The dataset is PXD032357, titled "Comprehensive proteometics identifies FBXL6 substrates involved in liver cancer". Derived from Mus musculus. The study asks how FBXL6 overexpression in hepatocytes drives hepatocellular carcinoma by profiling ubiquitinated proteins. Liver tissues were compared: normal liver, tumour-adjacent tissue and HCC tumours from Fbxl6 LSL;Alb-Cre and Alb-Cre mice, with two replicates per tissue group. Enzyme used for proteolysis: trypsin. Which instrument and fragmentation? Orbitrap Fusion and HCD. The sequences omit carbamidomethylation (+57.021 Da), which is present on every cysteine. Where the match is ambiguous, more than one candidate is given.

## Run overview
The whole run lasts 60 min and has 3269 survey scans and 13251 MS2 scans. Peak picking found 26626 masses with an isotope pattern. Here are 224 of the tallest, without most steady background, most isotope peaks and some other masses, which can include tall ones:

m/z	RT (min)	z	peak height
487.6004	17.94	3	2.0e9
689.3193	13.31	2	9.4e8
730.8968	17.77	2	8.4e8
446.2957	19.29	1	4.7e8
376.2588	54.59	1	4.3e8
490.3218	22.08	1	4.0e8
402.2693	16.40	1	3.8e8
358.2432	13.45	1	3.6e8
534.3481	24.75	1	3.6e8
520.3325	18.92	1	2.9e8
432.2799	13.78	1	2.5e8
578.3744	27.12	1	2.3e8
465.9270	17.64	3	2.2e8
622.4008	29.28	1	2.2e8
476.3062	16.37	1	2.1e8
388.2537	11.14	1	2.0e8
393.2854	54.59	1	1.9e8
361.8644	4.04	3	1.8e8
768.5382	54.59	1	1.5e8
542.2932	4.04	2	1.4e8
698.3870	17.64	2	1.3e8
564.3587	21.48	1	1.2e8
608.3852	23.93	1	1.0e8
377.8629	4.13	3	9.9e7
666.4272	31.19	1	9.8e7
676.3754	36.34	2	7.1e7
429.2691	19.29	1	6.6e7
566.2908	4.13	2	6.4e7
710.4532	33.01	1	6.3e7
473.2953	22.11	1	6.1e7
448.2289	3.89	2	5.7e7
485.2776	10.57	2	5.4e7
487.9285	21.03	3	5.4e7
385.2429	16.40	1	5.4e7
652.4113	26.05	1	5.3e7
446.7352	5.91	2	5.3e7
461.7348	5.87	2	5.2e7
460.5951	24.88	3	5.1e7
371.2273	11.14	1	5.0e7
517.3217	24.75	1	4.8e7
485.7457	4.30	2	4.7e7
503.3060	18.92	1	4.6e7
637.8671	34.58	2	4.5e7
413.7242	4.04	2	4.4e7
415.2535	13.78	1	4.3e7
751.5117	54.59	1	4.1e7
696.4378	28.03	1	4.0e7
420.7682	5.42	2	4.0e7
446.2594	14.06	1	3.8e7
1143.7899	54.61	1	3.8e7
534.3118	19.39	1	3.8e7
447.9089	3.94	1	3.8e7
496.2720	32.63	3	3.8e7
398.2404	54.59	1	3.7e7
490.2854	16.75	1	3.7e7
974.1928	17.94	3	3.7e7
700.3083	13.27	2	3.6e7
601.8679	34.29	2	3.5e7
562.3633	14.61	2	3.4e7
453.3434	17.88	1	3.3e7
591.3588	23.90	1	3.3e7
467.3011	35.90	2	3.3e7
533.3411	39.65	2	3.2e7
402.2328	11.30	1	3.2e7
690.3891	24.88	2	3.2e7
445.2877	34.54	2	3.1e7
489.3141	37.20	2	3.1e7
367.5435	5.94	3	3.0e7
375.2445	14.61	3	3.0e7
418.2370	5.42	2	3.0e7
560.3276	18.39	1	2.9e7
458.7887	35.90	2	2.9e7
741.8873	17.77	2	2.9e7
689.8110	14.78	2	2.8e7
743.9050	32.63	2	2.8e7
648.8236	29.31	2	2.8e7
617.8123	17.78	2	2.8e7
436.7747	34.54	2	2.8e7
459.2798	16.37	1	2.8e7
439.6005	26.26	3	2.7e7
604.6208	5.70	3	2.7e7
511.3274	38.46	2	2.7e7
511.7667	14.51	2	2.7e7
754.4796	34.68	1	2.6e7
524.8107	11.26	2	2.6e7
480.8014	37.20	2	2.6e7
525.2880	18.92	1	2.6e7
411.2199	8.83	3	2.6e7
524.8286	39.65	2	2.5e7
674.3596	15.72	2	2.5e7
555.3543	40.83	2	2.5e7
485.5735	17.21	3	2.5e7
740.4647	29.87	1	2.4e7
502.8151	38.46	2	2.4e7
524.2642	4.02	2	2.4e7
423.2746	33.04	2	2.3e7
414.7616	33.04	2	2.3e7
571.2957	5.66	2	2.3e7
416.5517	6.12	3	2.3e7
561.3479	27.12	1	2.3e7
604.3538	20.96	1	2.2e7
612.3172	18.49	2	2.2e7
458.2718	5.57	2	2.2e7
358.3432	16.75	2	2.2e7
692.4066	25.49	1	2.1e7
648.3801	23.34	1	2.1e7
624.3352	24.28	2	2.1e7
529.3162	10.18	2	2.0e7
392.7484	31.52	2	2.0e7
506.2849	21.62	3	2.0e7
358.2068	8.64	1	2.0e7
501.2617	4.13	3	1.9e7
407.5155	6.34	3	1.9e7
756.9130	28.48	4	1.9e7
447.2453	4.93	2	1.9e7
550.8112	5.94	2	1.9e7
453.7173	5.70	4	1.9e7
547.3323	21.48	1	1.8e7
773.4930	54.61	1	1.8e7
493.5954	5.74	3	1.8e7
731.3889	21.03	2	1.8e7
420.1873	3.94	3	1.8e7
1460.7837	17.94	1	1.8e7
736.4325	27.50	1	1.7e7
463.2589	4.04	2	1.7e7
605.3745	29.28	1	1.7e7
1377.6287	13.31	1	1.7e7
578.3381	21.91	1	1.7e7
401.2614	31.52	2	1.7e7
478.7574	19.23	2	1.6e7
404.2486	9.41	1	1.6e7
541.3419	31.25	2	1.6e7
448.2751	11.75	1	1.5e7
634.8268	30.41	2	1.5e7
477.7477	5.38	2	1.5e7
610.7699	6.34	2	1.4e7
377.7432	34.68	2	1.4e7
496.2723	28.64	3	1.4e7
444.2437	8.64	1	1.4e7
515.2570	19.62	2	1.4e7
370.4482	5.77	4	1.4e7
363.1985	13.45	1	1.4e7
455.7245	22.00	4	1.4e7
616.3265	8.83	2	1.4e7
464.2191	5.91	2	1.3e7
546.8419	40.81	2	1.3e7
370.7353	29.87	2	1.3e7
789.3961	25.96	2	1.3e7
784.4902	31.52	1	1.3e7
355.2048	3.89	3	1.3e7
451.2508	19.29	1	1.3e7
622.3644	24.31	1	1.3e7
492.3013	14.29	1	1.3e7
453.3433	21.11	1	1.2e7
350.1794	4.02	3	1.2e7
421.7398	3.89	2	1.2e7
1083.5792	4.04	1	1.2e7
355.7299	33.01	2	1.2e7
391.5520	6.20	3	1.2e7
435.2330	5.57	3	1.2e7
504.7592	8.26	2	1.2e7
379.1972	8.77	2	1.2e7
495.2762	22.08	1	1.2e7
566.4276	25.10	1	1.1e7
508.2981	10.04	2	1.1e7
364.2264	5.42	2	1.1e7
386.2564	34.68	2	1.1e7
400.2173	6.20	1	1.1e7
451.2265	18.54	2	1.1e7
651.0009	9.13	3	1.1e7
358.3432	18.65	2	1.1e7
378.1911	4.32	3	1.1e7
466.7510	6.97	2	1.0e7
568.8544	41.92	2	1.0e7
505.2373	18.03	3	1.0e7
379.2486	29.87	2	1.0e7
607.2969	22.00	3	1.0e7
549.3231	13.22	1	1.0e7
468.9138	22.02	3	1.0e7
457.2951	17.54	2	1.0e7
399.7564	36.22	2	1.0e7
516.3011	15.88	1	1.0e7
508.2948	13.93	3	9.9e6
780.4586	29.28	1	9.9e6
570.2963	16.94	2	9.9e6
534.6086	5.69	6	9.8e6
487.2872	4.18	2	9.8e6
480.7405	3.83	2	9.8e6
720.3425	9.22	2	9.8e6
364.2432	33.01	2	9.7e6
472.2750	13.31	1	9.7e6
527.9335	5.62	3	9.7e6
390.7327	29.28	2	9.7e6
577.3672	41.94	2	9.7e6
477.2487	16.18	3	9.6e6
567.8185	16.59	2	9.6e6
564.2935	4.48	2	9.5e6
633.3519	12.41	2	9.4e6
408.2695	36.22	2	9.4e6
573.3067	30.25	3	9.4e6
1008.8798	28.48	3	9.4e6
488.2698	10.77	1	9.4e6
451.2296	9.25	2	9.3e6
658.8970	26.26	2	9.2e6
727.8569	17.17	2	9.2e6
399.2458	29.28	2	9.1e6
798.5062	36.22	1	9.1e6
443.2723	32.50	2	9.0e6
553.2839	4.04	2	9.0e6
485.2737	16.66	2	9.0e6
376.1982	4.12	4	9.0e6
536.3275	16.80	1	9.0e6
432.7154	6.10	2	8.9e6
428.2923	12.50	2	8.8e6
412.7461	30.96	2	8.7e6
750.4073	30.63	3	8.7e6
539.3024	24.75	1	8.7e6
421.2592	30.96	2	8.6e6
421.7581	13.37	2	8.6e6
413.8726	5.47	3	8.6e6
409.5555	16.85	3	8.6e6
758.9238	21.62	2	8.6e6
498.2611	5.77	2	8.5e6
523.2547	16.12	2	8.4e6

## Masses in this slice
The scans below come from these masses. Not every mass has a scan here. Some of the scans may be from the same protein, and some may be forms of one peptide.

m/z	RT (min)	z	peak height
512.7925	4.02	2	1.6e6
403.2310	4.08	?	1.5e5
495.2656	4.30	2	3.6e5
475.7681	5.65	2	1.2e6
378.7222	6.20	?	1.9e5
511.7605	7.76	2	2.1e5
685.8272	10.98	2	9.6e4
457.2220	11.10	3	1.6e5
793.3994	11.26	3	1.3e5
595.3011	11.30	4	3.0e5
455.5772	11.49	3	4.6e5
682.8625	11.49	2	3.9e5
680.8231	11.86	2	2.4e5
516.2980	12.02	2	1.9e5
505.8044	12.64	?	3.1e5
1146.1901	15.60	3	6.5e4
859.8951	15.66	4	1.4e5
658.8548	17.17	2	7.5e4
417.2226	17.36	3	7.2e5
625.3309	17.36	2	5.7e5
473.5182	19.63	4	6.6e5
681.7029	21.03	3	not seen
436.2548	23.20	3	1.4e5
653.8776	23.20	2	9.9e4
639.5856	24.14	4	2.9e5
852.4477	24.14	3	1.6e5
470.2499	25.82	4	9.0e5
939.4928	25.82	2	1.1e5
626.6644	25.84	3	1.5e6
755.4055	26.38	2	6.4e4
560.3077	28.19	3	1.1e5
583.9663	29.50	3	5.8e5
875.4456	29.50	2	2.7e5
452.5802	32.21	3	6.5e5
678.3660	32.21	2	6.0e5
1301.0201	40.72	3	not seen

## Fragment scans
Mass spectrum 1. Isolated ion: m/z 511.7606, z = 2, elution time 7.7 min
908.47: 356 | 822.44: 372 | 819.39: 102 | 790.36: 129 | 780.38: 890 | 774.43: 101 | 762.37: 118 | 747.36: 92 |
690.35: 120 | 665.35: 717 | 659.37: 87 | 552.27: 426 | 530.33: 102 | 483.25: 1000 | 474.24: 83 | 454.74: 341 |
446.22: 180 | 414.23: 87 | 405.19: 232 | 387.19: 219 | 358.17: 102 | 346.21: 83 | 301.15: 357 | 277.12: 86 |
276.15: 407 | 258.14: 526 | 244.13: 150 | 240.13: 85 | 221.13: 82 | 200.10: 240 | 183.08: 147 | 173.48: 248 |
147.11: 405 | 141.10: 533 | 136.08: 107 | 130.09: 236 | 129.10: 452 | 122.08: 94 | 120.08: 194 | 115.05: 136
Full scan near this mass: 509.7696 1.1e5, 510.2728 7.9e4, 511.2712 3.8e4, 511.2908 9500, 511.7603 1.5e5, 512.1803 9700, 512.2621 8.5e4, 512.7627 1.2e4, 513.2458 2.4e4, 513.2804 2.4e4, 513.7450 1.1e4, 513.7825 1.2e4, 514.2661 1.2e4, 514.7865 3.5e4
Fragment ions: y1 147.11; y2 276.15; y3 405.19; y4 552.27; y5 665.35; y6 780.38; b2 358.17; b5 747.36; y1-H2O 129.10; y1-NH3 130.09; y2-H2O 258.14; y3-H2O 387.19; y6-H2O 762.37; b4-NH3++ 301.15; int. FE 277.12; F immonium 120.08
Best match: K[GG]DLFEEK [fairly confident, 90%]; alternatively K[GG]DIFEEK [doubtful, 10%]
Mass alone cannot separate the I and L versions.
From: Guanine nucleotide-binding protein G(i) subunit alpha-3 (Gnai3, Q9DC51) (or a close relative)

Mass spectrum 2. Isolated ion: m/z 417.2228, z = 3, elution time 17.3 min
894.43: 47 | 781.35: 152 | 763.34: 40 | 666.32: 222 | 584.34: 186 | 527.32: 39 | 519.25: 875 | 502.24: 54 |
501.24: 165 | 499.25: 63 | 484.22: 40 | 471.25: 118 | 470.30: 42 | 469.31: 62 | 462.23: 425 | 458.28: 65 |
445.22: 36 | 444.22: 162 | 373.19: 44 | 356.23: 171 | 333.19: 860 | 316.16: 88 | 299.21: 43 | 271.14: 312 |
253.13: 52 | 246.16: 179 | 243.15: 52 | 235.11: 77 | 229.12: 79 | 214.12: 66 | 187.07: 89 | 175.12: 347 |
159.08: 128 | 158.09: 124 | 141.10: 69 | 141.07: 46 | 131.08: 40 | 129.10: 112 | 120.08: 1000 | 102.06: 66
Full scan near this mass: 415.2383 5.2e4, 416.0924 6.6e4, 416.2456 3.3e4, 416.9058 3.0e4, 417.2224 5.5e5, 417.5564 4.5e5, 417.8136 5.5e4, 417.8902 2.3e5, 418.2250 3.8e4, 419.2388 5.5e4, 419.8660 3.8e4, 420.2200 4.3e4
Fragment ions: y1 175.12; y2 246.16; y3 333.19; y4 462.23; y5 519.25; y6 666.32; y7 781.35; y8 894.43; b2 356.23; b3 469.31; b4 584.34; y1-NH3 158.09; y3-NH3 316.16; y4-H2O 444.22; y5-H2O 501.24; y7-H2O 763.34; int. SA-CO 131.08; int. SA-H2O 141.07; int. SA 159.08; int. GE 187.07; int. K[GG]ID 471.25; E immonium 102.06; F immonium 120.08
Best match: LK[GG]IDFGESAR [confident, 99%]
From: Guanine nucleotide-binding protein G(i) subunit alpha-3 (Gnai3, Q9DC51)

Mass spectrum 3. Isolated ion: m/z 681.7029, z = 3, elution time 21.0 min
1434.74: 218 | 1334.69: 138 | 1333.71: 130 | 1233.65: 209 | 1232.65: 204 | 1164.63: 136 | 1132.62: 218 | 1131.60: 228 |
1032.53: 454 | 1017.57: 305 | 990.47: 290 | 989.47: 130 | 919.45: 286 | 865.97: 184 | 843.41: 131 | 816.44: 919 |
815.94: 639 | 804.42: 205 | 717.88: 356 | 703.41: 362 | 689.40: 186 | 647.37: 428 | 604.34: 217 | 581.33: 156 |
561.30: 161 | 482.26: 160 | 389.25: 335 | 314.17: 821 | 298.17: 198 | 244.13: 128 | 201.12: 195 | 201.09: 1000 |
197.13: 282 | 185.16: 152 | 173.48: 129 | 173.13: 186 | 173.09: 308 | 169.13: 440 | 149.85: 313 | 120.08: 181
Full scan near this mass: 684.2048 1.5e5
Fragment ions: y2 389.25; y4 561.30; y5 689.40; y6 804.42; y7 919.45; y8 1032.53; y9 1131.60; y10 1232.65; y11 1333.71; y12 1434.74; y12++ 717.88; y14++ 815.94; b2 201.09; b3 314.17; y3-NH3++ 244.13; a2 173.09; int. VP-CO 169.13; int. VT-CO 173.13; int. VP 197.13; int. VT 201.12; int. PVT 298.17; y14++ 13C 816.44; y10 13C 1233.65
Best match: AEIVPVTTTVLDDKGDK[GG]K [confident, 99%]
From: 3-ketoacyl-CoA thiolase A, peroxisomal (Acaa1a, Q921H8)

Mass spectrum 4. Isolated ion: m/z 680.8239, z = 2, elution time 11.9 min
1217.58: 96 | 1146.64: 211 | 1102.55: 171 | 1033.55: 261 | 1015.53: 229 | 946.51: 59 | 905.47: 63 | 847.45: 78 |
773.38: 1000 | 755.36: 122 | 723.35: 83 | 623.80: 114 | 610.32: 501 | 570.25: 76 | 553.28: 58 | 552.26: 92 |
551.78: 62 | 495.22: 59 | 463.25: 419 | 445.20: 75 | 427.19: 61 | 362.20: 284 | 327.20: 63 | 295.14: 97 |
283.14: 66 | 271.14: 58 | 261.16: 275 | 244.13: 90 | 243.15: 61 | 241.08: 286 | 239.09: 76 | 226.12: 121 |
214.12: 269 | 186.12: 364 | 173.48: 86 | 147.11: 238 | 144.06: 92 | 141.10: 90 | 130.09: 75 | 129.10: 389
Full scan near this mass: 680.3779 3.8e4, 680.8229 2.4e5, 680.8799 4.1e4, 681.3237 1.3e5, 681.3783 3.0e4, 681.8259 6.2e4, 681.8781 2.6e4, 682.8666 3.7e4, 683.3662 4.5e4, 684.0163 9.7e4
Fragment ions: y1 147.11; y2 261.16; y3 362.20; y4 463.25; y5 610.32; y6 773.38; y7 1015.53; y8 1102.55; y8++ 551.78; y9 1217.58; b1 144.06; y1-H2O 129.10; y1-NH3 130.09; y2-H2O 243.15; y2-NH3 244.13; b2-H2O 241.08; b4-H2O 570.25; int. DSK[GG]-H2O 427.19; int. DSK[GG] 445.20; int. K[GG]YF 553.28
Best match: [Acetyl]-TDSK[GG]YFTTNK [confident, 99%]
From: AP-2 complex subunit beta (Ap2b1, Q9DBG3)

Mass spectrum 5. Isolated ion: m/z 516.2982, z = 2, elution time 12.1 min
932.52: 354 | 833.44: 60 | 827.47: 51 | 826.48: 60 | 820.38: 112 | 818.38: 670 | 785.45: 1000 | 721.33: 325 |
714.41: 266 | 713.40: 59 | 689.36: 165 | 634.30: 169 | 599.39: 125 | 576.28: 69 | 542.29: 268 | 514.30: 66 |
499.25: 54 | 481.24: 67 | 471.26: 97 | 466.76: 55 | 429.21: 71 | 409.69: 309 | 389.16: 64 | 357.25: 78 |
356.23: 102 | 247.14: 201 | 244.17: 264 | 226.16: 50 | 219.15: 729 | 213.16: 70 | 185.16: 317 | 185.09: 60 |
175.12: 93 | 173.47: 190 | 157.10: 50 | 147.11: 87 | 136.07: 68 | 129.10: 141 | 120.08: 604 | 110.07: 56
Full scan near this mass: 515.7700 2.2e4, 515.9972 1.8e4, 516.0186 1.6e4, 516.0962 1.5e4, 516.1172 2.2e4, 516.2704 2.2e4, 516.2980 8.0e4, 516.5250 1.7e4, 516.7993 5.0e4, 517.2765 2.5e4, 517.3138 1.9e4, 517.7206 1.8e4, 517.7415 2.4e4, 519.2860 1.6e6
Fragment ions: y1 147.11; y2 244.17; y3 357.25; y4 599.39; y5 714.41; y6 785.45; y7 932.52; y7++ 466.76; b2 247.14; y1-H2O 129.10; y2-H2O 226.16; a2 219.15; int. K[GG]L 356.23; int. ADK[GG] 429.21; int. DK[GG]L 471.26; int. ADK[GG]L 542.29; int. FADK[GG] 576.28; F immonium 120.08
Best match: VFADK[GG]LPK [confident, 99%]
From: Peroxisomal acyl-coenzyme A oxidase 1 (Acox1, Q9R0H0)

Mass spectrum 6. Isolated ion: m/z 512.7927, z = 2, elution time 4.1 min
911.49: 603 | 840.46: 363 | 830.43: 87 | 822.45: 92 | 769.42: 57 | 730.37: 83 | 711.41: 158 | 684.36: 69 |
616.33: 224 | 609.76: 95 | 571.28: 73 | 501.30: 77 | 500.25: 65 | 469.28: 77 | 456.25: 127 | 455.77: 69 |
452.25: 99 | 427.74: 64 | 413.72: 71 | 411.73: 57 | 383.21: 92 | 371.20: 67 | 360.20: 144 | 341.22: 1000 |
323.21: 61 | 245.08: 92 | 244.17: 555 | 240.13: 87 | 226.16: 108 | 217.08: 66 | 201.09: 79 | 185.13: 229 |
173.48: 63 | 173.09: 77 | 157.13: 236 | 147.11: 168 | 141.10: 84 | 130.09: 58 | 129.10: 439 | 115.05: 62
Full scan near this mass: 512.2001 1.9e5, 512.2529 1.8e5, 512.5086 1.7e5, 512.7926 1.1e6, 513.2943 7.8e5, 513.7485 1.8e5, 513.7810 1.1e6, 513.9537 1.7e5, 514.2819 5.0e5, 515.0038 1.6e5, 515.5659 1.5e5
Fragment ions: y1 147.11; y2 244.17; y3 341.22; y4 469.28; y5 711.41; y6 840.46; y7 911.49; y7++ 456.25; b2 185.13; b5 684.36; y1-H2O 129.10; y1-NH3 130.09; y2-H2O 226.16; y3-H2O 323.21; y4-NH3 452.25; y6-H2O 822.45; y6-H2O++ 411.73; a2 157.13; int. AE-CO 173.09; int. AE 201.09; int. K[GG]Q 371.20; int. EK[GG]Q 500.25; int. AEK[GG]Q 571.28
Best match: IAEK[GG]QPPK [confident, 99%]
From: Aldehyde oxidase 1 (Aox1, O54754)

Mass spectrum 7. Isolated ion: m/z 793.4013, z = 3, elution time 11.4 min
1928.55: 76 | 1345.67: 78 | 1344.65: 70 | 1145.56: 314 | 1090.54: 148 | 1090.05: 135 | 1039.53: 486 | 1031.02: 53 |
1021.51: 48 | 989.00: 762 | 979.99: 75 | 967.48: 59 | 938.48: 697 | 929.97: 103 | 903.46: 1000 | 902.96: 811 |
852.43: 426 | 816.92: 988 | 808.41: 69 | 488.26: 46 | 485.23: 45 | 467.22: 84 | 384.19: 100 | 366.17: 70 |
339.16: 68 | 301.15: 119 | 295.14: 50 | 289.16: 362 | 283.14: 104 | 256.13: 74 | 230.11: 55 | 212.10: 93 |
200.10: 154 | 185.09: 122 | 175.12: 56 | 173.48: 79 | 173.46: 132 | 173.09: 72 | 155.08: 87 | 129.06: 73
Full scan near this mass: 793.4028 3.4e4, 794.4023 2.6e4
Fragment ions: y1 175.12; y2 289.16; y9 1145.56; y13++ 816.92; y14++ 852.43; y15++ 902.96; y16++ 938.48; y17++ 989.00; y18++ 1039.53; y19++ 1090.05; b2 129.06; b3 200.10; b4 301.15; y13-NH3++ 808.41; y16-NH3++ 929.97; y17-H2O++ 979.99; y18-NH3++ 1031.02; b4-H2O 283.14; b5-H2O 384.19; b6-H2O 485.23; int. AT-H2O 155.08; int. AT 173.09; int. GAT-H2O 212.10; int. GAT 230.11; int. PAYR 488.26; y15++ 13C 903.46
Best match: AGATTTATAPAYRPPAAYK[GG]DNR [confident, 99%]
From: Claudin-14 (Cldn14, Q9Z0S3)

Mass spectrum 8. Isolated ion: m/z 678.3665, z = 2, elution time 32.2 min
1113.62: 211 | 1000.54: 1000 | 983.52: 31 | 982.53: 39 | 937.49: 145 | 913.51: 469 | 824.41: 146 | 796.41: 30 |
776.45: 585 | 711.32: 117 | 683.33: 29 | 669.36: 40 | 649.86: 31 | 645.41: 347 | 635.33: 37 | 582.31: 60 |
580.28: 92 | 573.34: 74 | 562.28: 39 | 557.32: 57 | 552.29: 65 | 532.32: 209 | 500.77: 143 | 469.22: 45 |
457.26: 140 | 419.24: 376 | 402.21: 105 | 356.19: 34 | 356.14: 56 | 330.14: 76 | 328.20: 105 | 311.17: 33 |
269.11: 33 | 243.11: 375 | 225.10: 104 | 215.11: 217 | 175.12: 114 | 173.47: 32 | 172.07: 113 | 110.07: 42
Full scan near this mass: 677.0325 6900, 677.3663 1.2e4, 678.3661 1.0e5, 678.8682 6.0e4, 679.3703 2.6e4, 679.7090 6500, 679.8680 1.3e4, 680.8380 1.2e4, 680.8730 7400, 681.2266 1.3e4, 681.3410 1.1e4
Fragment ions: y1 175.12; y3 419.24; y4 532.32; y5 645.41; y6 776.45; y7 913.51; y7++ 457.26; y8 1000.54; y8++ 500.77; y9 1113.62; y9++ 557.32; y12++ 649.86; b3 172.07; b4 243.11; b5 356.19; b7 580.28; b8 711.32; b9 824.41; b10 937.49; y3-NH3 402.21; y8-H2O 982.53; b4-H2O 225.10; b7-H2O 562.28; b12-H2O++ 582.31; a4 215.11; a5 328.20; a7 552.29; a8 683.33; a9 796.41; precursor-H2O++ 669.36; int. HM 269.11; int. SHM 356.14; int. ISHM 469.22; H immonium 110.07
Best match: GGGAISHMLLPFR [confident, 99%]
From: Epimerase family protein SDR39U1 (Sdr39u1, Q5M8N4)

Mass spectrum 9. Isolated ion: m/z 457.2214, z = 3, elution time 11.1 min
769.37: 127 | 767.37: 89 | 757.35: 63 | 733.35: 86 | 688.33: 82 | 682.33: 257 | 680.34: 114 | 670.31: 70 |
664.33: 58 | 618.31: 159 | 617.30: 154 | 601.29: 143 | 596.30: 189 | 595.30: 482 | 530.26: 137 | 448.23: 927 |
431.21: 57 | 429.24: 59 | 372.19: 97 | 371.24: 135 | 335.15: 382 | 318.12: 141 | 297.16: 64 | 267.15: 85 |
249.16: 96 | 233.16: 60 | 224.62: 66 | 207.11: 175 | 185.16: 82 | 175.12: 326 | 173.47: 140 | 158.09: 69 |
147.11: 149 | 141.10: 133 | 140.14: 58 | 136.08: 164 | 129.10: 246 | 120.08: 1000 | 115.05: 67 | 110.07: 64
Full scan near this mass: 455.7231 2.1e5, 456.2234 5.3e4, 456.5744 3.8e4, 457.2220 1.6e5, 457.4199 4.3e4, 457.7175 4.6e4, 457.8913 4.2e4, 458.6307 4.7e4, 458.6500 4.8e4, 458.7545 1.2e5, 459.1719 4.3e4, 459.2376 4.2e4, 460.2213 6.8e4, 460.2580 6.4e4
Fragment ions: y1 175.12; y2 335.15; y3 448.23; y3++ 224.62; y4 595.30; y5 682.33; y6 769.37; b2 372.19; b4 530.26; b5 601.29; b6 688.33; y1-NH3 158.09; y2-NH3 318.12; y3-NH3 431.21; b6-H2O 670.31; b7-H2O 757.35; F immonium 120.08
Best match: K[GG]ETGASSFLCR [confident, 99%]
From: Tripeptidyl-peptidase 2 (Tpp2, Q64514)

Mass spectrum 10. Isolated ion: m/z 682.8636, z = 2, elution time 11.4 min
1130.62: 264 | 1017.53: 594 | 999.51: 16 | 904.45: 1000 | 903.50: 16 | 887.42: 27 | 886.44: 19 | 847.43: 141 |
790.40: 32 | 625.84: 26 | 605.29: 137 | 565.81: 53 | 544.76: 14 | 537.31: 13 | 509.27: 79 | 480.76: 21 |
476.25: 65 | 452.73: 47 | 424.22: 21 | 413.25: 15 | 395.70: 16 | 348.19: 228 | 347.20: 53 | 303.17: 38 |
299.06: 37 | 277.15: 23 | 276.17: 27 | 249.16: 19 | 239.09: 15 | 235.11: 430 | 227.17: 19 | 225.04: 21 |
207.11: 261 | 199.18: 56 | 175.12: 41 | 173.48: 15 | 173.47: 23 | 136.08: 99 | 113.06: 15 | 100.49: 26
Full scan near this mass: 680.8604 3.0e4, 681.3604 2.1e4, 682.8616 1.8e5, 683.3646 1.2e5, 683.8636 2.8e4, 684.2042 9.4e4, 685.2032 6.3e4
Fragment ions: y1 175.12; y2 276.17; y3 347.20; y4 476.25; y5 605.29; y6 847.43; y6++ 424.22; y7 904.45; y7++ 452.73; y8 1017.53; y8++ 509.27; y9 1130.62; y9++ 565.81; b2 235.11; b3 348.19; y7-H2O 886.44; y7-NH3 887.42; y8-H2O 999.51; a2 207.11; int. LL-CO 199.18; int. LL 227.17; int. YL-CO 249.16; int. YL 277.15; int. LGK[GG] 413.25; Y immonium 136.08
Best match: AYLLGK[GG]EEATR [confident, 99%]
From: Sequestosome-1 (Sqstm1, Q64337)

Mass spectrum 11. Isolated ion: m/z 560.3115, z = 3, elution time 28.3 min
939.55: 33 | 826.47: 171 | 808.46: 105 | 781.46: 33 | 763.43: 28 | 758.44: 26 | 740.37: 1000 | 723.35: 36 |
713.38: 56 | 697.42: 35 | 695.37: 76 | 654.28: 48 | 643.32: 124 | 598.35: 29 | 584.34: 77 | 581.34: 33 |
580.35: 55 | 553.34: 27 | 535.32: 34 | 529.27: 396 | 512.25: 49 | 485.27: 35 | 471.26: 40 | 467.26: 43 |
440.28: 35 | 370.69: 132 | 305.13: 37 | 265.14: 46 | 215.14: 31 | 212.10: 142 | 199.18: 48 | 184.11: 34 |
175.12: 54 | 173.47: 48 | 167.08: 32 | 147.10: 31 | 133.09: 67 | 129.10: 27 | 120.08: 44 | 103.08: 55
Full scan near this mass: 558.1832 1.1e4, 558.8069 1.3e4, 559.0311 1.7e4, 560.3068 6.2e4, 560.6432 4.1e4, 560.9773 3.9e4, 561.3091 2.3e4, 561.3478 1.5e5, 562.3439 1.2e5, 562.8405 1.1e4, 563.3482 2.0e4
Fragment ions: y1 175.12; y4 529.27; y4++ 265.14; y5 643.32; y6 740.37; y6++ 370.69; b3 485.27; b4 598.35; b5 713.38; b6 826.47; b7 939.55; y4-NH3 512.25; y6-NH3 723.35; b3-H2O 467.26; b4-H2O 580.35; b5-H2O 695.37; b6-H2O 808.46; a2 215.14; int. PN-CO 184.11; int. PN 212.10; int. K[GG]ID 471.26; int. LK[GG]ID 584.34
Best match: ELK[GG]IDIIPNPQER [confident, 99%]
From: Heat shock protein HSP 90-beta (Hsp90ab1, P11499)

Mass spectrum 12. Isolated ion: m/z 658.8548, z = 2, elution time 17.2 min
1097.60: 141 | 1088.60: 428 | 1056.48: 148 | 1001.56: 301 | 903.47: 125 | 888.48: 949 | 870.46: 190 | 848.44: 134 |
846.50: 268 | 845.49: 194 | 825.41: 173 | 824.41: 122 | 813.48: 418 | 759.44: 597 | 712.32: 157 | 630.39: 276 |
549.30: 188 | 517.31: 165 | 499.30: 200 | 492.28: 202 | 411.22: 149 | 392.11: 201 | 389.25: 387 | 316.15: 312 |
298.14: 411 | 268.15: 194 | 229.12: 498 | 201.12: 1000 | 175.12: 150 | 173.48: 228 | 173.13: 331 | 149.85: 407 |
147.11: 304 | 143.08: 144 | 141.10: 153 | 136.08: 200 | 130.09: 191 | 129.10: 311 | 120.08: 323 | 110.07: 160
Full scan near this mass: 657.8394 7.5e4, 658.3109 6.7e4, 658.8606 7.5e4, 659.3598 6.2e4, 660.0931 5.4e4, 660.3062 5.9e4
Fragment ions: y1 147.11; y2 389.25; y3 517.31; y4 630.39; y5 759.44; y6 888.48; y7 1001.56; y8 1088.60; b2 229.12; b3 316.15; y1-H2O 129.10; y1-NH3 130.09; y3-H2O 499.30; y6-H2O 870.46; y7-H2O++ 492.28; b3-H2O 298.14; b4-H2O 411.22; a2 201.12
Best match: DLSLEEIQK[GG]K [confident, 99%]
From: Stathmin (Stmn1, P54227) (or a close relative)

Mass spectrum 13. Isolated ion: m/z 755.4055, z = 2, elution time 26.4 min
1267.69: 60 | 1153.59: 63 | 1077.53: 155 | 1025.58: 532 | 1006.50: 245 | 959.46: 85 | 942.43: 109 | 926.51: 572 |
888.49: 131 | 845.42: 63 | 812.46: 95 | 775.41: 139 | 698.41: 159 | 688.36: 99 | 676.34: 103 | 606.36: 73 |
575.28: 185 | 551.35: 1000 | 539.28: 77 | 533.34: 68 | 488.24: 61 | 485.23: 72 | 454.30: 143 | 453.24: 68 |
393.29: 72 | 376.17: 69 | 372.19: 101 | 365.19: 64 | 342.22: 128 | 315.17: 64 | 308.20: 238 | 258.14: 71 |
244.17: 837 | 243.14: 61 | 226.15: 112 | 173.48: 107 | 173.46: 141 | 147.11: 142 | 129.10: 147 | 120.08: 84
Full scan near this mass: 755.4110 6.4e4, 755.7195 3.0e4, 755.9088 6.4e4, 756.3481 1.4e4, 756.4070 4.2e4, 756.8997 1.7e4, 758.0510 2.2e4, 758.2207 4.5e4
Fragment ions: y1 147.11; y2 244.17; y4 454.30; y5 551.35; y6 698.41; y7 812.46; y8 926.51; y9 1025.58; b3 485.23; b7 959.46; y1-H2O 129.10; y2-H2O 226.15; b7-NH3 942.43; int. PPL 308.20; int. K[GG]V 342.22; int. EK[GG] 372.19; F immonium 120.08
Best match: [Acetyl]-AEK[GG]VNNFPPLPK [confident, 99%]
From: Secretory carrier-associated membrane protein 5 (Scamp5, Q9JKD3)

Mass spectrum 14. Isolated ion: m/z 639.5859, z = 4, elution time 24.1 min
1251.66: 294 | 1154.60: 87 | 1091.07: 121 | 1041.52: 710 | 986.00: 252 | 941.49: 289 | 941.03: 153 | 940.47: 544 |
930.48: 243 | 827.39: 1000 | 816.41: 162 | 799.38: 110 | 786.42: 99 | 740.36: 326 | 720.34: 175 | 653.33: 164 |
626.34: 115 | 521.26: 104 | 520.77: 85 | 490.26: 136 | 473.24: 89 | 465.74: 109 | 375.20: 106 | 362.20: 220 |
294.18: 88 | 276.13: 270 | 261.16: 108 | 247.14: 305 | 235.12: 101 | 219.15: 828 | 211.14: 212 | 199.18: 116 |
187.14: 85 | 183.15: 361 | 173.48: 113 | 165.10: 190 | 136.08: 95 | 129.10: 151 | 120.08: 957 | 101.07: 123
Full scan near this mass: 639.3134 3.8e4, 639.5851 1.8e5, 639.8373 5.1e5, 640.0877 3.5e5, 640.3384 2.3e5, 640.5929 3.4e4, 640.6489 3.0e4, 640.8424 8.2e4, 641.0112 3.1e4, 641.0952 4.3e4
Fragment ions: y2 261.16; y3 362.20; y4 490.26; y5 653.33; y6 740.36; y7 827.39; y8 940.47; y9 1041.52; y9++ 521.26; y10 1154.60; y11 1251.66; y11++ 626.34; y16++ 986.00; y18++ 1091.07; b2 247.14; b3 375.20; y1-H2O 129.10; y4-NH3 473.24; b8-H2O 930.48; b8-H2O++ 465.74; a2 219.15; int. PL-CO 183.15; int. PL 211.14; int. PH 235.12; int. FQ 276.13; int. PHENK[GG] 720.34; Q immonium 101.07; F immonium 120.08; Y immonium 136.08
Best match: VFQPLPHENK[GG]PLTLSSYQTNK [confident, 99%]
From: Cystatin-B (Cstb, Q62426)

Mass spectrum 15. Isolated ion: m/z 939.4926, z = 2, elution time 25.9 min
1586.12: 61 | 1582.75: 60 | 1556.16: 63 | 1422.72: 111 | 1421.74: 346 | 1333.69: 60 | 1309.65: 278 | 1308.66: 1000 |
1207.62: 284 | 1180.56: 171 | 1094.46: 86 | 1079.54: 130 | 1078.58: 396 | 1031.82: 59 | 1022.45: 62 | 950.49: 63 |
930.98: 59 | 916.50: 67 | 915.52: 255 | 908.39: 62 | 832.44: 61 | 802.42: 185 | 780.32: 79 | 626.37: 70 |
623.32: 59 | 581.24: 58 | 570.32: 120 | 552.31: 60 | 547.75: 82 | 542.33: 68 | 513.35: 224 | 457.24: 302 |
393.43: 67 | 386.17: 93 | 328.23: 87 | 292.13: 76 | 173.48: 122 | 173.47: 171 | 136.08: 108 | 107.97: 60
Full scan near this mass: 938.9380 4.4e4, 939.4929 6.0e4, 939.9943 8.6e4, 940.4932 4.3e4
Fragment ions: y4 513.35; y6 802.42; y7 915.52; y8 1078.58; y9 1207.62; y10 1308.66; y11 1421.74; y12++ 832.44; b3 457.24; b4 570.32; b4-H2O 552.31; a4 542.33; precursor-NH3++ 930.98; Y immonium 136.08
Best match: VDK[GG]ITEYLCEPLRK [confident, 99%]
From: AP-2 complex subunit beta (Ap2b1, Q9DBG3) (or a close relative)

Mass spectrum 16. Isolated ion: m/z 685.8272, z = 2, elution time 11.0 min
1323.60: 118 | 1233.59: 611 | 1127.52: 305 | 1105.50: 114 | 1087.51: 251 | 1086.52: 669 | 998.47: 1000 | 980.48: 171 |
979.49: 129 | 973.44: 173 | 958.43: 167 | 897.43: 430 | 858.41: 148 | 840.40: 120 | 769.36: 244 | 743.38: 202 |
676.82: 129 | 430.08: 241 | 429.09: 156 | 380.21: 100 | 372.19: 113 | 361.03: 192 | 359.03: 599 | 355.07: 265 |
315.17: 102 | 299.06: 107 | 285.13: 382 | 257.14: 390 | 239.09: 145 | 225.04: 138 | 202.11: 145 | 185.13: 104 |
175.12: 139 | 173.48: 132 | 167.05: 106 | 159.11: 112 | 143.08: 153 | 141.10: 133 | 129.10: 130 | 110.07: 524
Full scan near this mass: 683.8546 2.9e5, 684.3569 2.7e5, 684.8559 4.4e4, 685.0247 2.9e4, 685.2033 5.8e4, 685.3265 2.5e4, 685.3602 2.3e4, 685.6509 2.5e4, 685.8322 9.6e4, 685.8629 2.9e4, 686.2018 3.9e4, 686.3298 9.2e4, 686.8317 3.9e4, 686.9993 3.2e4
Fragment ions: y1 175.12; y6 769.36; y7 840.40; y8 897.43; y9 998.47; y10 1127.52; b2 372.19; precursor-NH3++ 676.82
Best match: K[GG]ETGASSFLCR picked at isotope +1 [fairly confident, 90%]
From: Tripeptidyl-peptidase 2 (Tpp2, Q64514)

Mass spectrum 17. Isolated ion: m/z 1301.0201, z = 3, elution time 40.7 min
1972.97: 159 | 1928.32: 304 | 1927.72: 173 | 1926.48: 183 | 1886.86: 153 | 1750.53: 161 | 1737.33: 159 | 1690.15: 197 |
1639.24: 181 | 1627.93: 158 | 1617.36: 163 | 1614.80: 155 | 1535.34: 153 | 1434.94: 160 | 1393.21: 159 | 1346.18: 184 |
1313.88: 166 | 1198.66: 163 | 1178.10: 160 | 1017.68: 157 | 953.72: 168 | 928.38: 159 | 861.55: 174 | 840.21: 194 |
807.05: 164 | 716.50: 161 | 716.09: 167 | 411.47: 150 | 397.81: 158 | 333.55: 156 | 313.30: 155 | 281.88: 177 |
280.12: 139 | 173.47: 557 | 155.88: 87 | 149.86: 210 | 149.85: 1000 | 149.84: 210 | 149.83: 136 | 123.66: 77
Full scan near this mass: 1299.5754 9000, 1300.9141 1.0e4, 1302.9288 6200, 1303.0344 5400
Fragment ions: no ion series assigned
Best match: unidentified

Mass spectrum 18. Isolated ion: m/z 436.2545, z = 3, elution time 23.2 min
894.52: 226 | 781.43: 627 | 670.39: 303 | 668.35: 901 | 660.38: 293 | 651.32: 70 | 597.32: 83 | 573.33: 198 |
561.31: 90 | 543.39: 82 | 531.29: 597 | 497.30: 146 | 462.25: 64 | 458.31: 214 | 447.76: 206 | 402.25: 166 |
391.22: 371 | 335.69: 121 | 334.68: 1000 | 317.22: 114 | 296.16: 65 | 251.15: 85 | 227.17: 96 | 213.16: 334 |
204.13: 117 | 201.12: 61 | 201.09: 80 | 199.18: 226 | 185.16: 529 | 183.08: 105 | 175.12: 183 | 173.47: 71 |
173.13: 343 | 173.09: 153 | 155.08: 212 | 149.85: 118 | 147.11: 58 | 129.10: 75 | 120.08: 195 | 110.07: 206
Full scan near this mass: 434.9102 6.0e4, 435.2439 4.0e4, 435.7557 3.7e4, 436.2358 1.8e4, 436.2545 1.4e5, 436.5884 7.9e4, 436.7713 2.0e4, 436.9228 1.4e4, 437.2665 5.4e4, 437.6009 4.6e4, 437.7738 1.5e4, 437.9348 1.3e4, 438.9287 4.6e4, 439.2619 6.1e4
Fragment ions: y1 175.12; y3 402.25; y4 531.29; y5 668.35; y5++ 334.68; y6 781.43; y6++ 391.22; y7 894.52; y7++ 447.76; y8++ 497.30; b2 201.09; y5-NH3 651.32; b2-H2O 183.08; b3-H2O 296.16; a2 173.09; int. LV-CO 185.16; int. IL-CO 199.18; int. LV 213.16; int. IL 227.17; int. LH 251.15; H immonium 110.07
Best match: EALVILHENIR [confident, 99%]
From: Medium-chain acyl-CoA ligase ACSF2, mitochondrial (Acsf2, Q8VCW8)

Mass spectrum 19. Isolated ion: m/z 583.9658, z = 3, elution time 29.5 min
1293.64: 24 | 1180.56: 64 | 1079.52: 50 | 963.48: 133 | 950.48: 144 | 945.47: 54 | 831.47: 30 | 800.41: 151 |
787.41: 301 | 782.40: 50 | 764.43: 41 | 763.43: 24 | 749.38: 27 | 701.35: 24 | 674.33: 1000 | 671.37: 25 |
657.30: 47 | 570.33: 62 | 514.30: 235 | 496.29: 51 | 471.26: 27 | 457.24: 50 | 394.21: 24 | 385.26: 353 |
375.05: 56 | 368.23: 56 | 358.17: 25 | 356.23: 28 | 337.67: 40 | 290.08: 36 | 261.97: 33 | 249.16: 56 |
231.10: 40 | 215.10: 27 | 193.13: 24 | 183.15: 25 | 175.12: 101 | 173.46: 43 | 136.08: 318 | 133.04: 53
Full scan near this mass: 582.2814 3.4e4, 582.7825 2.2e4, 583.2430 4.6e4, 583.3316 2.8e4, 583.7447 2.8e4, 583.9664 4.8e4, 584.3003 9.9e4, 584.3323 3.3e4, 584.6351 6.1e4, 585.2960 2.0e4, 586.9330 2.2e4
Against scan 15, this peptide measures about 128.10 Da lighter. The peaks in common include scan 15's b3 and b4. Moved by the same mass: scan 15's y4 to 385.26 (y3 here), y6 to 674.33 (y5 here), y7 to 787.41 (y6 here), y8 to 950.48 (y7 here), y9 to 1079.52 (y8 here).
Fragment ions: y1 175.12; y3 385.26; y3++ 193.13; y4 514.30; y5 674.33; y5++ 337.67; y6 787.41; y6++ 394.21; y7 950.48; y8 1079.52; y9 1180.56; y10 1293.64; b2 215.10; b3 457.24; b4 570.33; b5 671.37; b6 800.41; b7 963.48; y3-NH3 368.23; y4-H2O 496.29; y5-NH3 657.30; b6-H2O 782.40; b7-H2O 945.47; int. TE 231.10; int. CE 290.08; int. K[GG]I 356.23; int. DK[GG] 358.17; int. DK[GG]I 471.26; C(cam) immonium 133.04; Y immonium 136.08
Best match: VDK[GG]ITEYLCEPLR [confident, 99%]
From: AP-2 complex subunit beta (Ap2b1, Q9DBG3) (or a close relative)

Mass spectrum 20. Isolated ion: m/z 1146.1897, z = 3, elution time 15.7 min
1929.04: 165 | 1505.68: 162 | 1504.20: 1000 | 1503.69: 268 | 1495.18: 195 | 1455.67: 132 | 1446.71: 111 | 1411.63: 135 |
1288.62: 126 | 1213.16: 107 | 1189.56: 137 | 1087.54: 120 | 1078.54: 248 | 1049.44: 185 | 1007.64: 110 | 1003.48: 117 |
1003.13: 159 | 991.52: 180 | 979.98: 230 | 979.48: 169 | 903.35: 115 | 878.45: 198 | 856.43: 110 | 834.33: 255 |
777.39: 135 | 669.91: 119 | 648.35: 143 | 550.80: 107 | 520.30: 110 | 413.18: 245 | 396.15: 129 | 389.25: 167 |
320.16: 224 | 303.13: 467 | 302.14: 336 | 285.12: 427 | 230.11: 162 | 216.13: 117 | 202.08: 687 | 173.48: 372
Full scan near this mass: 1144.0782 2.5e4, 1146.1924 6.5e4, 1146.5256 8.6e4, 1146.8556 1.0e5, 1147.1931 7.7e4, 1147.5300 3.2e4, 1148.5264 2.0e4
Fragment ions: y2 389.25; y3 520.30; y4 648.35; y5 777.39; y6 878.45; y7 991.52; y8 1078.54; y18++ 979.48; y26++ 1411.63; y28++ 1503.69; b2 202.08; b3 303.13; y28-NH3++ 1495.18; b3-H2O 285.12; b4-H2O 413.18; int. SK 216.13; int. TQ 230.11; y18++ 13C 979.98
Best match: SNTQPSSCSSEVSKPDGAGEGPAQSLTEQMK[GG]K [fairly confident, 90%]
From: Sequestosome-1 (Sqstm1, Q64337)

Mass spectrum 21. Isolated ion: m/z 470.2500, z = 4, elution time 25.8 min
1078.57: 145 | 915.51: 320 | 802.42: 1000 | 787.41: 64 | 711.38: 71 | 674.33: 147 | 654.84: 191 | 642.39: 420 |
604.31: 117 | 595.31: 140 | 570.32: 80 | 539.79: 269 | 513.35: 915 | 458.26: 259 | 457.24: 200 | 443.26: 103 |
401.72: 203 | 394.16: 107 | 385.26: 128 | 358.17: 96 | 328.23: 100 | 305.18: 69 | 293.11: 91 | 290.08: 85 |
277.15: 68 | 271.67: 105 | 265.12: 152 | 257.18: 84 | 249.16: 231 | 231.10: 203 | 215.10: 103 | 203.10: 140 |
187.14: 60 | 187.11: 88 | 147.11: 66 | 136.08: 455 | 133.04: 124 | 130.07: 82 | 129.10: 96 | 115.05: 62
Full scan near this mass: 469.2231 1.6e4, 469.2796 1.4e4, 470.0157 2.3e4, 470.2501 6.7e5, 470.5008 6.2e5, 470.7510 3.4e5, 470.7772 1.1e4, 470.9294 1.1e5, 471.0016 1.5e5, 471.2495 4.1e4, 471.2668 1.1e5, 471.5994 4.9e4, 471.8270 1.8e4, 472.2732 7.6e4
Same neutral mass as scan 15, in a different charge state and at about the same time. The peaks in common include that scan's b3, b4, y4, y6, y7 and y8.
Fragment ions: y1 147.11; y4 513.35; y4++ 257.18; y5 642.39; y6 802.42; y6++ 401.72; y7 915.51; y7++ 458.26; y8 1078.57; y8++ 539.79; y9++ 604.31; y10++ 654.84; y11++ 711.38; b2 215.10; b3 457.24; b4 570.32; y1-H2O 129.10; y9-H2O++ 595.31; b4-NH3++ 277.15; a2 187.11; int. TE-CO 203.10; int. TE 231.10; int. EY-CO 265.12; int. CE 290.08; int. EY 293.11; int. DK[GG] 358.17; int. TEY 394.16; C(cam) immonium 133.04; Y immonium 136.08
Best match: VDK[GG]ITEYLCEPLRK [confident, 99%]
From: AP-2 complex subunit beta (Ap2b1, Q9DBG3) (or a close relative)

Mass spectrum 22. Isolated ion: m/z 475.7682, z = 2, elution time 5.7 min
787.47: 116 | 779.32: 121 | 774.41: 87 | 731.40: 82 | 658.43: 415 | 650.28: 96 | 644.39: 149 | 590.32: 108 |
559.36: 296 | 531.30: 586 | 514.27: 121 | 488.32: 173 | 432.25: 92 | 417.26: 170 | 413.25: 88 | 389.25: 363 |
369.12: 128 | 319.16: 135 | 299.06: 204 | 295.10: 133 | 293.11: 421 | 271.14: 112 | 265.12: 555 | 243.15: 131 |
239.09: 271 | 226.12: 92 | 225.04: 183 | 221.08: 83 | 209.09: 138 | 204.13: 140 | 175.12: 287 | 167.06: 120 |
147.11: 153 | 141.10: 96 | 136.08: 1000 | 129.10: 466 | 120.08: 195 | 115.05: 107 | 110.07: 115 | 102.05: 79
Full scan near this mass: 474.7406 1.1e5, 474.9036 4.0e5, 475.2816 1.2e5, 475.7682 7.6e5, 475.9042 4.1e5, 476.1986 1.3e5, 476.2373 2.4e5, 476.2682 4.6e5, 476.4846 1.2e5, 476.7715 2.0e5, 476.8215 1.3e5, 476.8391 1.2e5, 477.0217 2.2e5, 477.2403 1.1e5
Fragment ions: y1 147.11; y2 389.25; y3 488.32; y4 559.36; y5 658.43; y6 787.47; b2 293.11; y1-H2O 129.10; a2 265.12; int. AVK[GG] 413.25; E immonium 102.05; Y immonium 136.08
Best match: YEVAVK[GG]K [confident, 99%]
From: Peroxisomal acyl-coenzyme A oxidase 1 (Acox1, Q9R0H0)

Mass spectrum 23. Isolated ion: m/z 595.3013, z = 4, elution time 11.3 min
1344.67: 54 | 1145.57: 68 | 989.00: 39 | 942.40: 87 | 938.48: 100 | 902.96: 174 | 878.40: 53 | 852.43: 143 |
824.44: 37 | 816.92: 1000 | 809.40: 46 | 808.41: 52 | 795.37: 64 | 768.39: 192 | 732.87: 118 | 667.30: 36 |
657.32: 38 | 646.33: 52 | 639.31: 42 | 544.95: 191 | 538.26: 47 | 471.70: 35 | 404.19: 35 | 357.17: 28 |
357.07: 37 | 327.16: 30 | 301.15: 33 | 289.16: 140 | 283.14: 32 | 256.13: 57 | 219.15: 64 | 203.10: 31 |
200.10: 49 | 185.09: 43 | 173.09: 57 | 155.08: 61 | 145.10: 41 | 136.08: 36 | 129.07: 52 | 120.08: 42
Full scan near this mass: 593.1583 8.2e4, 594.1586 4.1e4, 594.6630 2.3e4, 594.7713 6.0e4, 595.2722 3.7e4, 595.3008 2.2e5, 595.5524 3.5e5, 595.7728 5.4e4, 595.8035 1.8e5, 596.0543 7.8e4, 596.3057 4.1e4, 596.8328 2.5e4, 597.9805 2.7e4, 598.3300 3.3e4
The same neutral mass as scan 7, in a different charge state and at about the same time. Recurring here: scan 7's b4, y2, y9, y13++, y14++, y15++, y16++ and y17++.
Fragment ions: y2 289.16; y3 404.19; y4 646.33; y5 809.40; y9 1145.57; y11++ 732.87; y12++ 768.39; y13++ 816.92; y13+++ 544.95; y14++ 852.43; y15++ 902.96; y16++ 938.48; y17++ 989.00; b2 129.07; b3 200.10; b4 301.15; y13-NH3++ 808.41; b4-H2O 283.14; b8-H2O 657.32; int. AT-CO 145.10; int. AT-H2O 155.08; int. AT 173.09; int. TT-H2O 185.09; int. TT 203.10; Y immonium 136.08
Best match: AGATTTATAPAYRPPAAYK[GG]DNR [confident, 99%]
From: Claudin-14 (Cldn14, Q9Z0S3)

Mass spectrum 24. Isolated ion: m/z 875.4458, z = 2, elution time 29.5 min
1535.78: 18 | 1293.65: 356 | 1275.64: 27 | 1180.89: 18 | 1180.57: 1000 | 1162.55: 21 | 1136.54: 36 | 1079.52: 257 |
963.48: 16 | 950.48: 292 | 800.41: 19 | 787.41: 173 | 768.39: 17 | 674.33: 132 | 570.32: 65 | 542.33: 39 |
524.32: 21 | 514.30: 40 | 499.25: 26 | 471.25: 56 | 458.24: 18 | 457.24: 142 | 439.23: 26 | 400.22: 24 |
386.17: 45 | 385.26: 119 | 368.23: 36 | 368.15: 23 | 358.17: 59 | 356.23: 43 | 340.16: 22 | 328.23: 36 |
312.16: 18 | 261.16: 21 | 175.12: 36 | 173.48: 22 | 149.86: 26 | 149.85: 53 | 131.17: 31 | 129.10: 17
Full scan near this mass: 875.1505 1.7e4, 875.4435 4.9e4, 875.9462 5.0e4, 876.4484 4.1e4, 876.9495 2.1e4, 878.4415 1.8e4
The same neutral mass as scan 19, at another charge and at about the same time. The peaks in common include scan 19's y3, y4, y5, y6, y7, y8, y9 and y10.
Fragment ions: y1 175.12; y3 385.26; y4 514.30; y5 674.33; y6 787.41; y7 950.48; y8 1079.52; y9 1180.57; y10 1293.65; y11 1535.78; y11++ 768.39; b3 457.24; b4 570.32; b6 800.41; b7 963.48; y3-NH3 368.23; y9-H2O 1162.55; y10-H2O 1275.64; b3-H2O 439.23; int. K[GG]I-CO 328.23; int. K[GG]I 356.23; int. DK[GG] 358.17; int. DK[GG]I 471.25
Best match: VDK[GG]ITEYLCEPLR [confident, 99%]
From: AP-2 complex subunit beta (Ap2b1, Q9DBG3) (or a close relative)

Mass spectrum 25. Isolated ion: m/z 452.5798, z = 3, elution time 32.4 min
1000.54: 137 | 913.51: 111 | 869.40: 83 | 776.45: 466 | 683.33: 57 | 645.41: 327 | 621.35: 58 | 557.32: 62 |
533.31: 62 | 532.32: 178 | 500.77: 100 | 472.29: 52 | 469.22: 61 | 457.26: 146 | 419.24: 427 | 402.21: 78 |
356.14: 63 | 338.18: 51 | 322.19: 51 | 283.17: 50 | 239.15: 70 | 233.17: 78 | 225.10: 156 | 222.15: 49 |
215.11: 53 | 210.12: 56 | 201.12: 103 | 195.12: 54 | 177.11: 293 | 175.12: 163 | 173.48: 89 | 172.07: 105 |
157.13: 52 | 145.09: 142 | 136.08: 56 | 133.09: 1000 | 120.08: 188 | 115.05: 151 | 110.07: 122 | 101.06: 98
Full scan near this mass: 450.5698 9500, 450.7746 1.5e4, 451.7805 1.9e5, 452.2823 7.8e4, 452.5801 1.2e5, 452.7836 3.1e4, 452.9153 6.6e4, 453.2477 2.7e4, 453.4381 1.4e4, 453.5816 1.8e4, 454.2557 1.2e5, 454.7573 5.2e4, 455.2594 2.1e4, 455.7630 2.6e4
The same neutral mass as scan 8, at another charge and at about the same time. The peaks in common include scan 8's y3, y4, y5, y6, y7, y7++, y8 and y9++.
Fragment ions: y1 175.12; y2 322.19; y3 419.24; y3++ 210.12; y4 532.32; y5 645.41; y6 776.45; y7 913.51; y7++ 457.26; y8 1000.54; y9++ 557.32; y11++ 621.35; b2 115.05; b3 172.07; y3-NH3 402.21; b4-H2O 225.10; b5-H2O 338.18; int. IS 201.12; int. SHM 356.14; int. ISHM 469.22; H immonium 110.07; F immonium 120.08
Best match: GGGAISHMLLPFR [confident, 99%]
From: Epimerase family protein SDR39U1 (Sdr39u1, Q5M8N4)

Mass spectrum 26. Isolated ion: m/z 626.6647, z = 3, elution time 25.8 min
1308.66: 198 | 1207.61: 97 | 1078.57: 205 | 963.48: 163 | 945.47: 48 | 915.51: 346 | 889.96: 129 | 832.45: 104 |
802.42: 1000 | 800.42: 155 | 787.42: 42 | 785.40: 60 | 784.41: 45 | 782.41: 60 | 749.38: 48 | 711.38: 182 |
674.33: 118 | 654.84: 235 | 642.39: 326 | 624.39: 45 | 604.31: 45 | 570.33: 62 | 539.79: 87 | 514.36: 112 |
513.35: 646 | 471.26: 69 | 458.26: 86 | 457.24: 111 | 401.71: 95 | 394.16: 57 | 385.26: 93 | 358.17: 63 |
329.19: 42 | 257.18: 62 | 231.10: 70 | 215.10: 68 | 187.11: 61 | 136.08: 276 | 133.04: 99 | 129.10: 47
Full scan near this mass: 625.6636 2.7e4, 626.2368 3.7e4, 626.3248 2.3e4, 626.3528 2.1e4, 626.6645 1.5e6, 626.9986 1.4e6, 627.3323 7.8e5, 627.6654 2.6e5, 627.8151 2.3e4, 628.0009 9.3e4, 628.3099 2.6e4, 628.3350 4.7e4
Same neutral mass as scan 21, at another charge and at about the same time. Shared peaks include that scan's y6++, y7, y7++, y8, y8++, y9++, y10++ and y11++.
Fragment ions: y4 513.35; y4++ 257.18; y5 642.39; y6 802.42; y6++ 401.71; y7 915.51; y7++ 458.26; y8 1078.57; y8++ 539.79; y9 1207.61; y9++ 604.31; y10 1308.66; y10++ 654.84; y11++ 711.38; y12++ 832.45; y13++ 889.96; b2 215.10; b3 457.24; b4 570.33; b6 800.42; b7 963.48; y1-H2O 129.10; y5-H2O 624.39; y6-H2O 784.41; y6-NH3 785.40; b6-H2O 782.41; b7-H2O 945.47; a2 187.11; int. TE 231.10; int. DK[GG] 358.17; int. TEY 394.16; int. DK[GG]I 471.26; C(cam) immonium 133.04; Y immonium 136.08
Best match: VDK[GG]ITEYLCEPLRK [confident, 99%]
From: AP-2 complex subunit beta (Ap2b1, Q9DBG3) (or a close relative)

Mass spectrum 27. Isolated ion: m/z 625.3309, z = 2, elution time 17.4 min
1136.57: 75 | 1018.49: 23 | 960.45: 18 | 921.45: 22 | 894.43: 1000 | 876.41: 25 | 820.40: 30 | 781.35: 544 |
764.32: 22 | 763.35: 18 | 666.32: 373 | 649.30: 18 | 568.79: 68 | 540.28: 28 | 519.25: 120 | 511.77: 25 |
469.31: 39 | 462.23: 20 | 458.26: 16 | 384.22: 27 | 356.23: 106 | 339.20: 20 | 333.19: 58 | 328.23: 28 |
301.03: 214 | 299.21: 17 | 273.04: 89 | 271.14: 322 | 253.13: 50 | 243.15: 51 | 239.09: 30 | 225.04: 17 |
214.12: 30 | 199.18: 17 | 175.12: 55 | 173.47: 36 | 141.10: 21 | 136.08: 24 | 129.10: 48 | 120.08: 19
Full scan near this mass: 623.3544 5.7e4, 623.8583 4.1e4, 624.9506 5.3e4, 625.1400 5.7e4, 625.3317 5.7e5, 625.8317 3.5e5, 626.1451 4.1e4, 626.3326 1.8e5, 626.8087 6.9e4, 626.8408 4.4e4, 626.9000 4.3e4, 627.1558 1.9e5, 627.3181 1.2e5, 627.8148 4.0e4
Same neutral mass as scan 2, at another charge and at about the same time. Shared peaks include scan 2's b3, y1, y3, y4, y5, y6, y7 and y8.
Fragment ions: y1 175.12; y3 333.19; y4 462.23; y5 519.25; y6 666.32; y7 781.35; y8 894.43; y9 1136.57; y9++ 568.79; b2 356.23; b3 469.31; y6-NH3 649.30; y7-NH3 764.32; y8-H2O 876.41; b2-NH3 339.20; a2 328.23; F immonium 120.08
Best match: LK[GG]IDFGESAR [confident, 99%]
From: Guanine nucleotide-binding protein G(i) subunit alpha-3 (Gnai3, Q9DC51)

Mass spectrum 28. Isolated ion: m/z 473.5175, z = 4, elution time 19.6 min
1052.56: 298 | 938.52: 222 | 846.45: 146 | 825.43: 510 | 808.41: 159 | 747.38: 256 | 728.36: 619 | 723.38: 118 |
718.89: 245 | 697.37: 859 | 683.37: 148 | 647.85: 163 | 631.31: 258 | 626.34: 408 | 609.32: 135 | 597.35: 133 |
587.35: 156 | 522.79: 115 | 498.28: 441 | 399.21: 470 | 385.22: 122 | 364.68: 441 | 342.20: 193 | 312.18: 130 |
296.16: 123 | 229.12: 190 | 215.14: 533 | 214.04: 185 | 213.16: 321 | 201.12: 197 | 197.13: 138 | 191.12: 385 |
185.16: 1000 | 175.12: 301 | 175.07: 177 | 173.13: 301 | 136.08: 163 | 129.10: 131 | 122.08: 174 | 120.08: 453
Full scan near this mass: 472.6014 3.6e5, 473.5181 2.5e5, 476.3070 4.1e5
Fragment ions: y1 175.12; y2 312.18; y3 399.21; y4 498.28; y5 626.34; y6 697.37; y7 825.43; y8 938.52; y9 1052.56; y10++ 647.85; y11++ 683.37; y12++ 718.89; b2 213.16; b3 342.20; y7-NH3 808.41; a2 185.16; int. VE-CO 201.12; int. VE 229.12; int. AAK[GG] 385.22
Best match: LVEIAAK[GG]NLQAQVSHR [confident, 99%]
From: Peroxisomal acyl-coenzyme A oxidase 1 (Acox1, Q9R0H0)

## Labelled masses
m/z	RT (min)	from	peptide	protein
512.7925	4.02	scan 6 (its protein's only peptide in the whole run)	IAEK[GG]QPPK	Aox1 (rests on one peptide)
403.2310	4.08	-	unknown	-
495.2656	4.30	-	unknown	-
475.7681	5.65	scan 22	YEVAVK[GG]K	Acox1
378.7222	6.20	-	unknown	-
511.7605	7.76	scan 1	K[GG]DLFEEK	Gnai3 (or a close relative)
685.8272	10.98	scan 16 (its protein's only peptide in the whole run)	K[GG]ETGASSFLCR picked at isotope +1	Tpp2 (rests on one peptide)
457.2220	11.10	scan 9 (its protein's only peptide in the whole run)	K[GG]ETGASSFLCR	Tpp2 (rests on one peptide)
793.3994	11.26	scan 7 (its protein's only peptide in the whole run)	AGATTTATAPAYRPPAAYK[GG]DNR	Cldn14 (rests on one peptide)
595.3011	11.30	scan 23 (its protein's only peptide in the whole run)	AGATTTATAPAYRPPAAYK[GG]DNR	Cldn14 (rests on one peptide)
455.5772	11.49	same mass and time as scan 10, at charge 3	AYLLGK[GG]EEATR	Sqstm1
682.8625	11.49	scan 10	AYLLGK[GG]EEATR	Sqstm1
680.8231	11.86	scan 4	[Acetyl]-TDSK[GG]YFTTNK	Ap2b1
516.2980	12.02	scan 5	VFADK[GG]LPK	Acox1
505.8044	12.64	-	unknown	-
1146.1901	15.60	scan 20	SNTQPSSCSSEVSKPDGAGEGPAQSLTEQMK[GG]K	Sqstm1
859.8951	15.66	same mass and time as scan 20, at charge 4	SNTQPSSCSSEVSKPDGAGEGPAQSLTEQMK[GG]K	Sqstm1
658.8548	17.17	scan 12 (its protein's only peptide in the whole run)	DLSLEEIQK[GG]K	Stmn1 (or a close relative) (rests on one peptide)
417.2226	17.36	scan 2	LK[GG]IDFGESAR	Gnai3
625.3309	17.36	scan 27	LK[GG]IDFGESAR	Gnai3
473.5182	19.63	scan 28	LVEIAAK[GG]NLQAQVSHR	Acox1
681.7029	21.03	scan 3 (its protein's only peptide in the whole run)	AEIVPVTTTVLDDKGDK[GG]K	Acaa1a (rests on one peptide)
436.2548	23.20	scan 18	EALVILHENIR	Acsf2
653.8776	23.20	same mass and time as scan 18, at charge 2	EALVILHENIR	Acsf2
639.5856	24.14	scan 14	VFQPLPHENK[GG]PLTLSSYQTNK	Cstb
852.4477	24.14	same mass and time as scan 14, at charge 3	VFQPLPHENK[GG]PLTLSSYQTNK	Cstb
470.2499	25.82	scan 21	VDK[GG]ITEYLCEPLRK	Ap2b1 (or a close relative)
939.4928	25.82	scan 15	VDK[GG]ITEYLCEPLRK	Ap2b1 (or a close relative)
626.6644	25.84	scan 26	VDK[GG]ITEYLCEPLRK	Ap2b1 (or a close relative)
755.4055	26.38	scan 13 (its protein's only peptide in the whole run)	[Acetyl]-AEK[GG]VNNFPPLPK	Scamp5 (rests on one peptide)
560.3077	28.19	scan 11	ELK[GG]IDIIPNPQER	Hsp90ab1
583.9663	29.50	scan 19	VDK[GG]ITEYLCEPLR	Ap2b1 (or a close relative)
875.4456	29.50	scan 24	VDK[GG]ITEYLCEPLR	Ap2b1 (or a close relative)
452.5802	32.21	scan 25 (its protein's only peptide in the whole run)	GGGAISHMLLPFR	Sdr39u1 (rests on one peptide)
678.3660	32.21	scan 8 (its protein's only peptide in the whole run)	GGGAISHMLLPFR	Sdr39u1 (rests on one peptide)
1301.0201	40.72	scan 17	unknown	-

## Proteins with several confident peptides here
- Scans 1, 2 and 27: 2 peptides of Guanine nucleotide-binding protein G(i) subunit alpha-3 (Gnai3, Q9DC51). These scans cover residues 91-100 and 271-277 of its 354 residues. 1 of the peptides could also come from a close relative.
- Scans 4, 15, 19, 21, 24 and 26: 3 peptides of AP-2 complex subunit beta (Ap2b1, Q9DBG3). These scans cover residues 2-11 and 115-128 of its 937 residues. 2 of the peptides could also come from a close relative.
- Scans 5, 22 and 28: 3 peptides of Peroxisomal acyl-coenzyme A oxidase 1 (Acox1, Q9R0H0). These scans cover residues 60-66, 494-509 and 538-545 of its 661 residues.
- Scans 10 and 20: 2 peptides of Sequestosome-1 (Sqstm1, Q64337). These scans cover residues 8-18 and 284-315 of its 442 residues.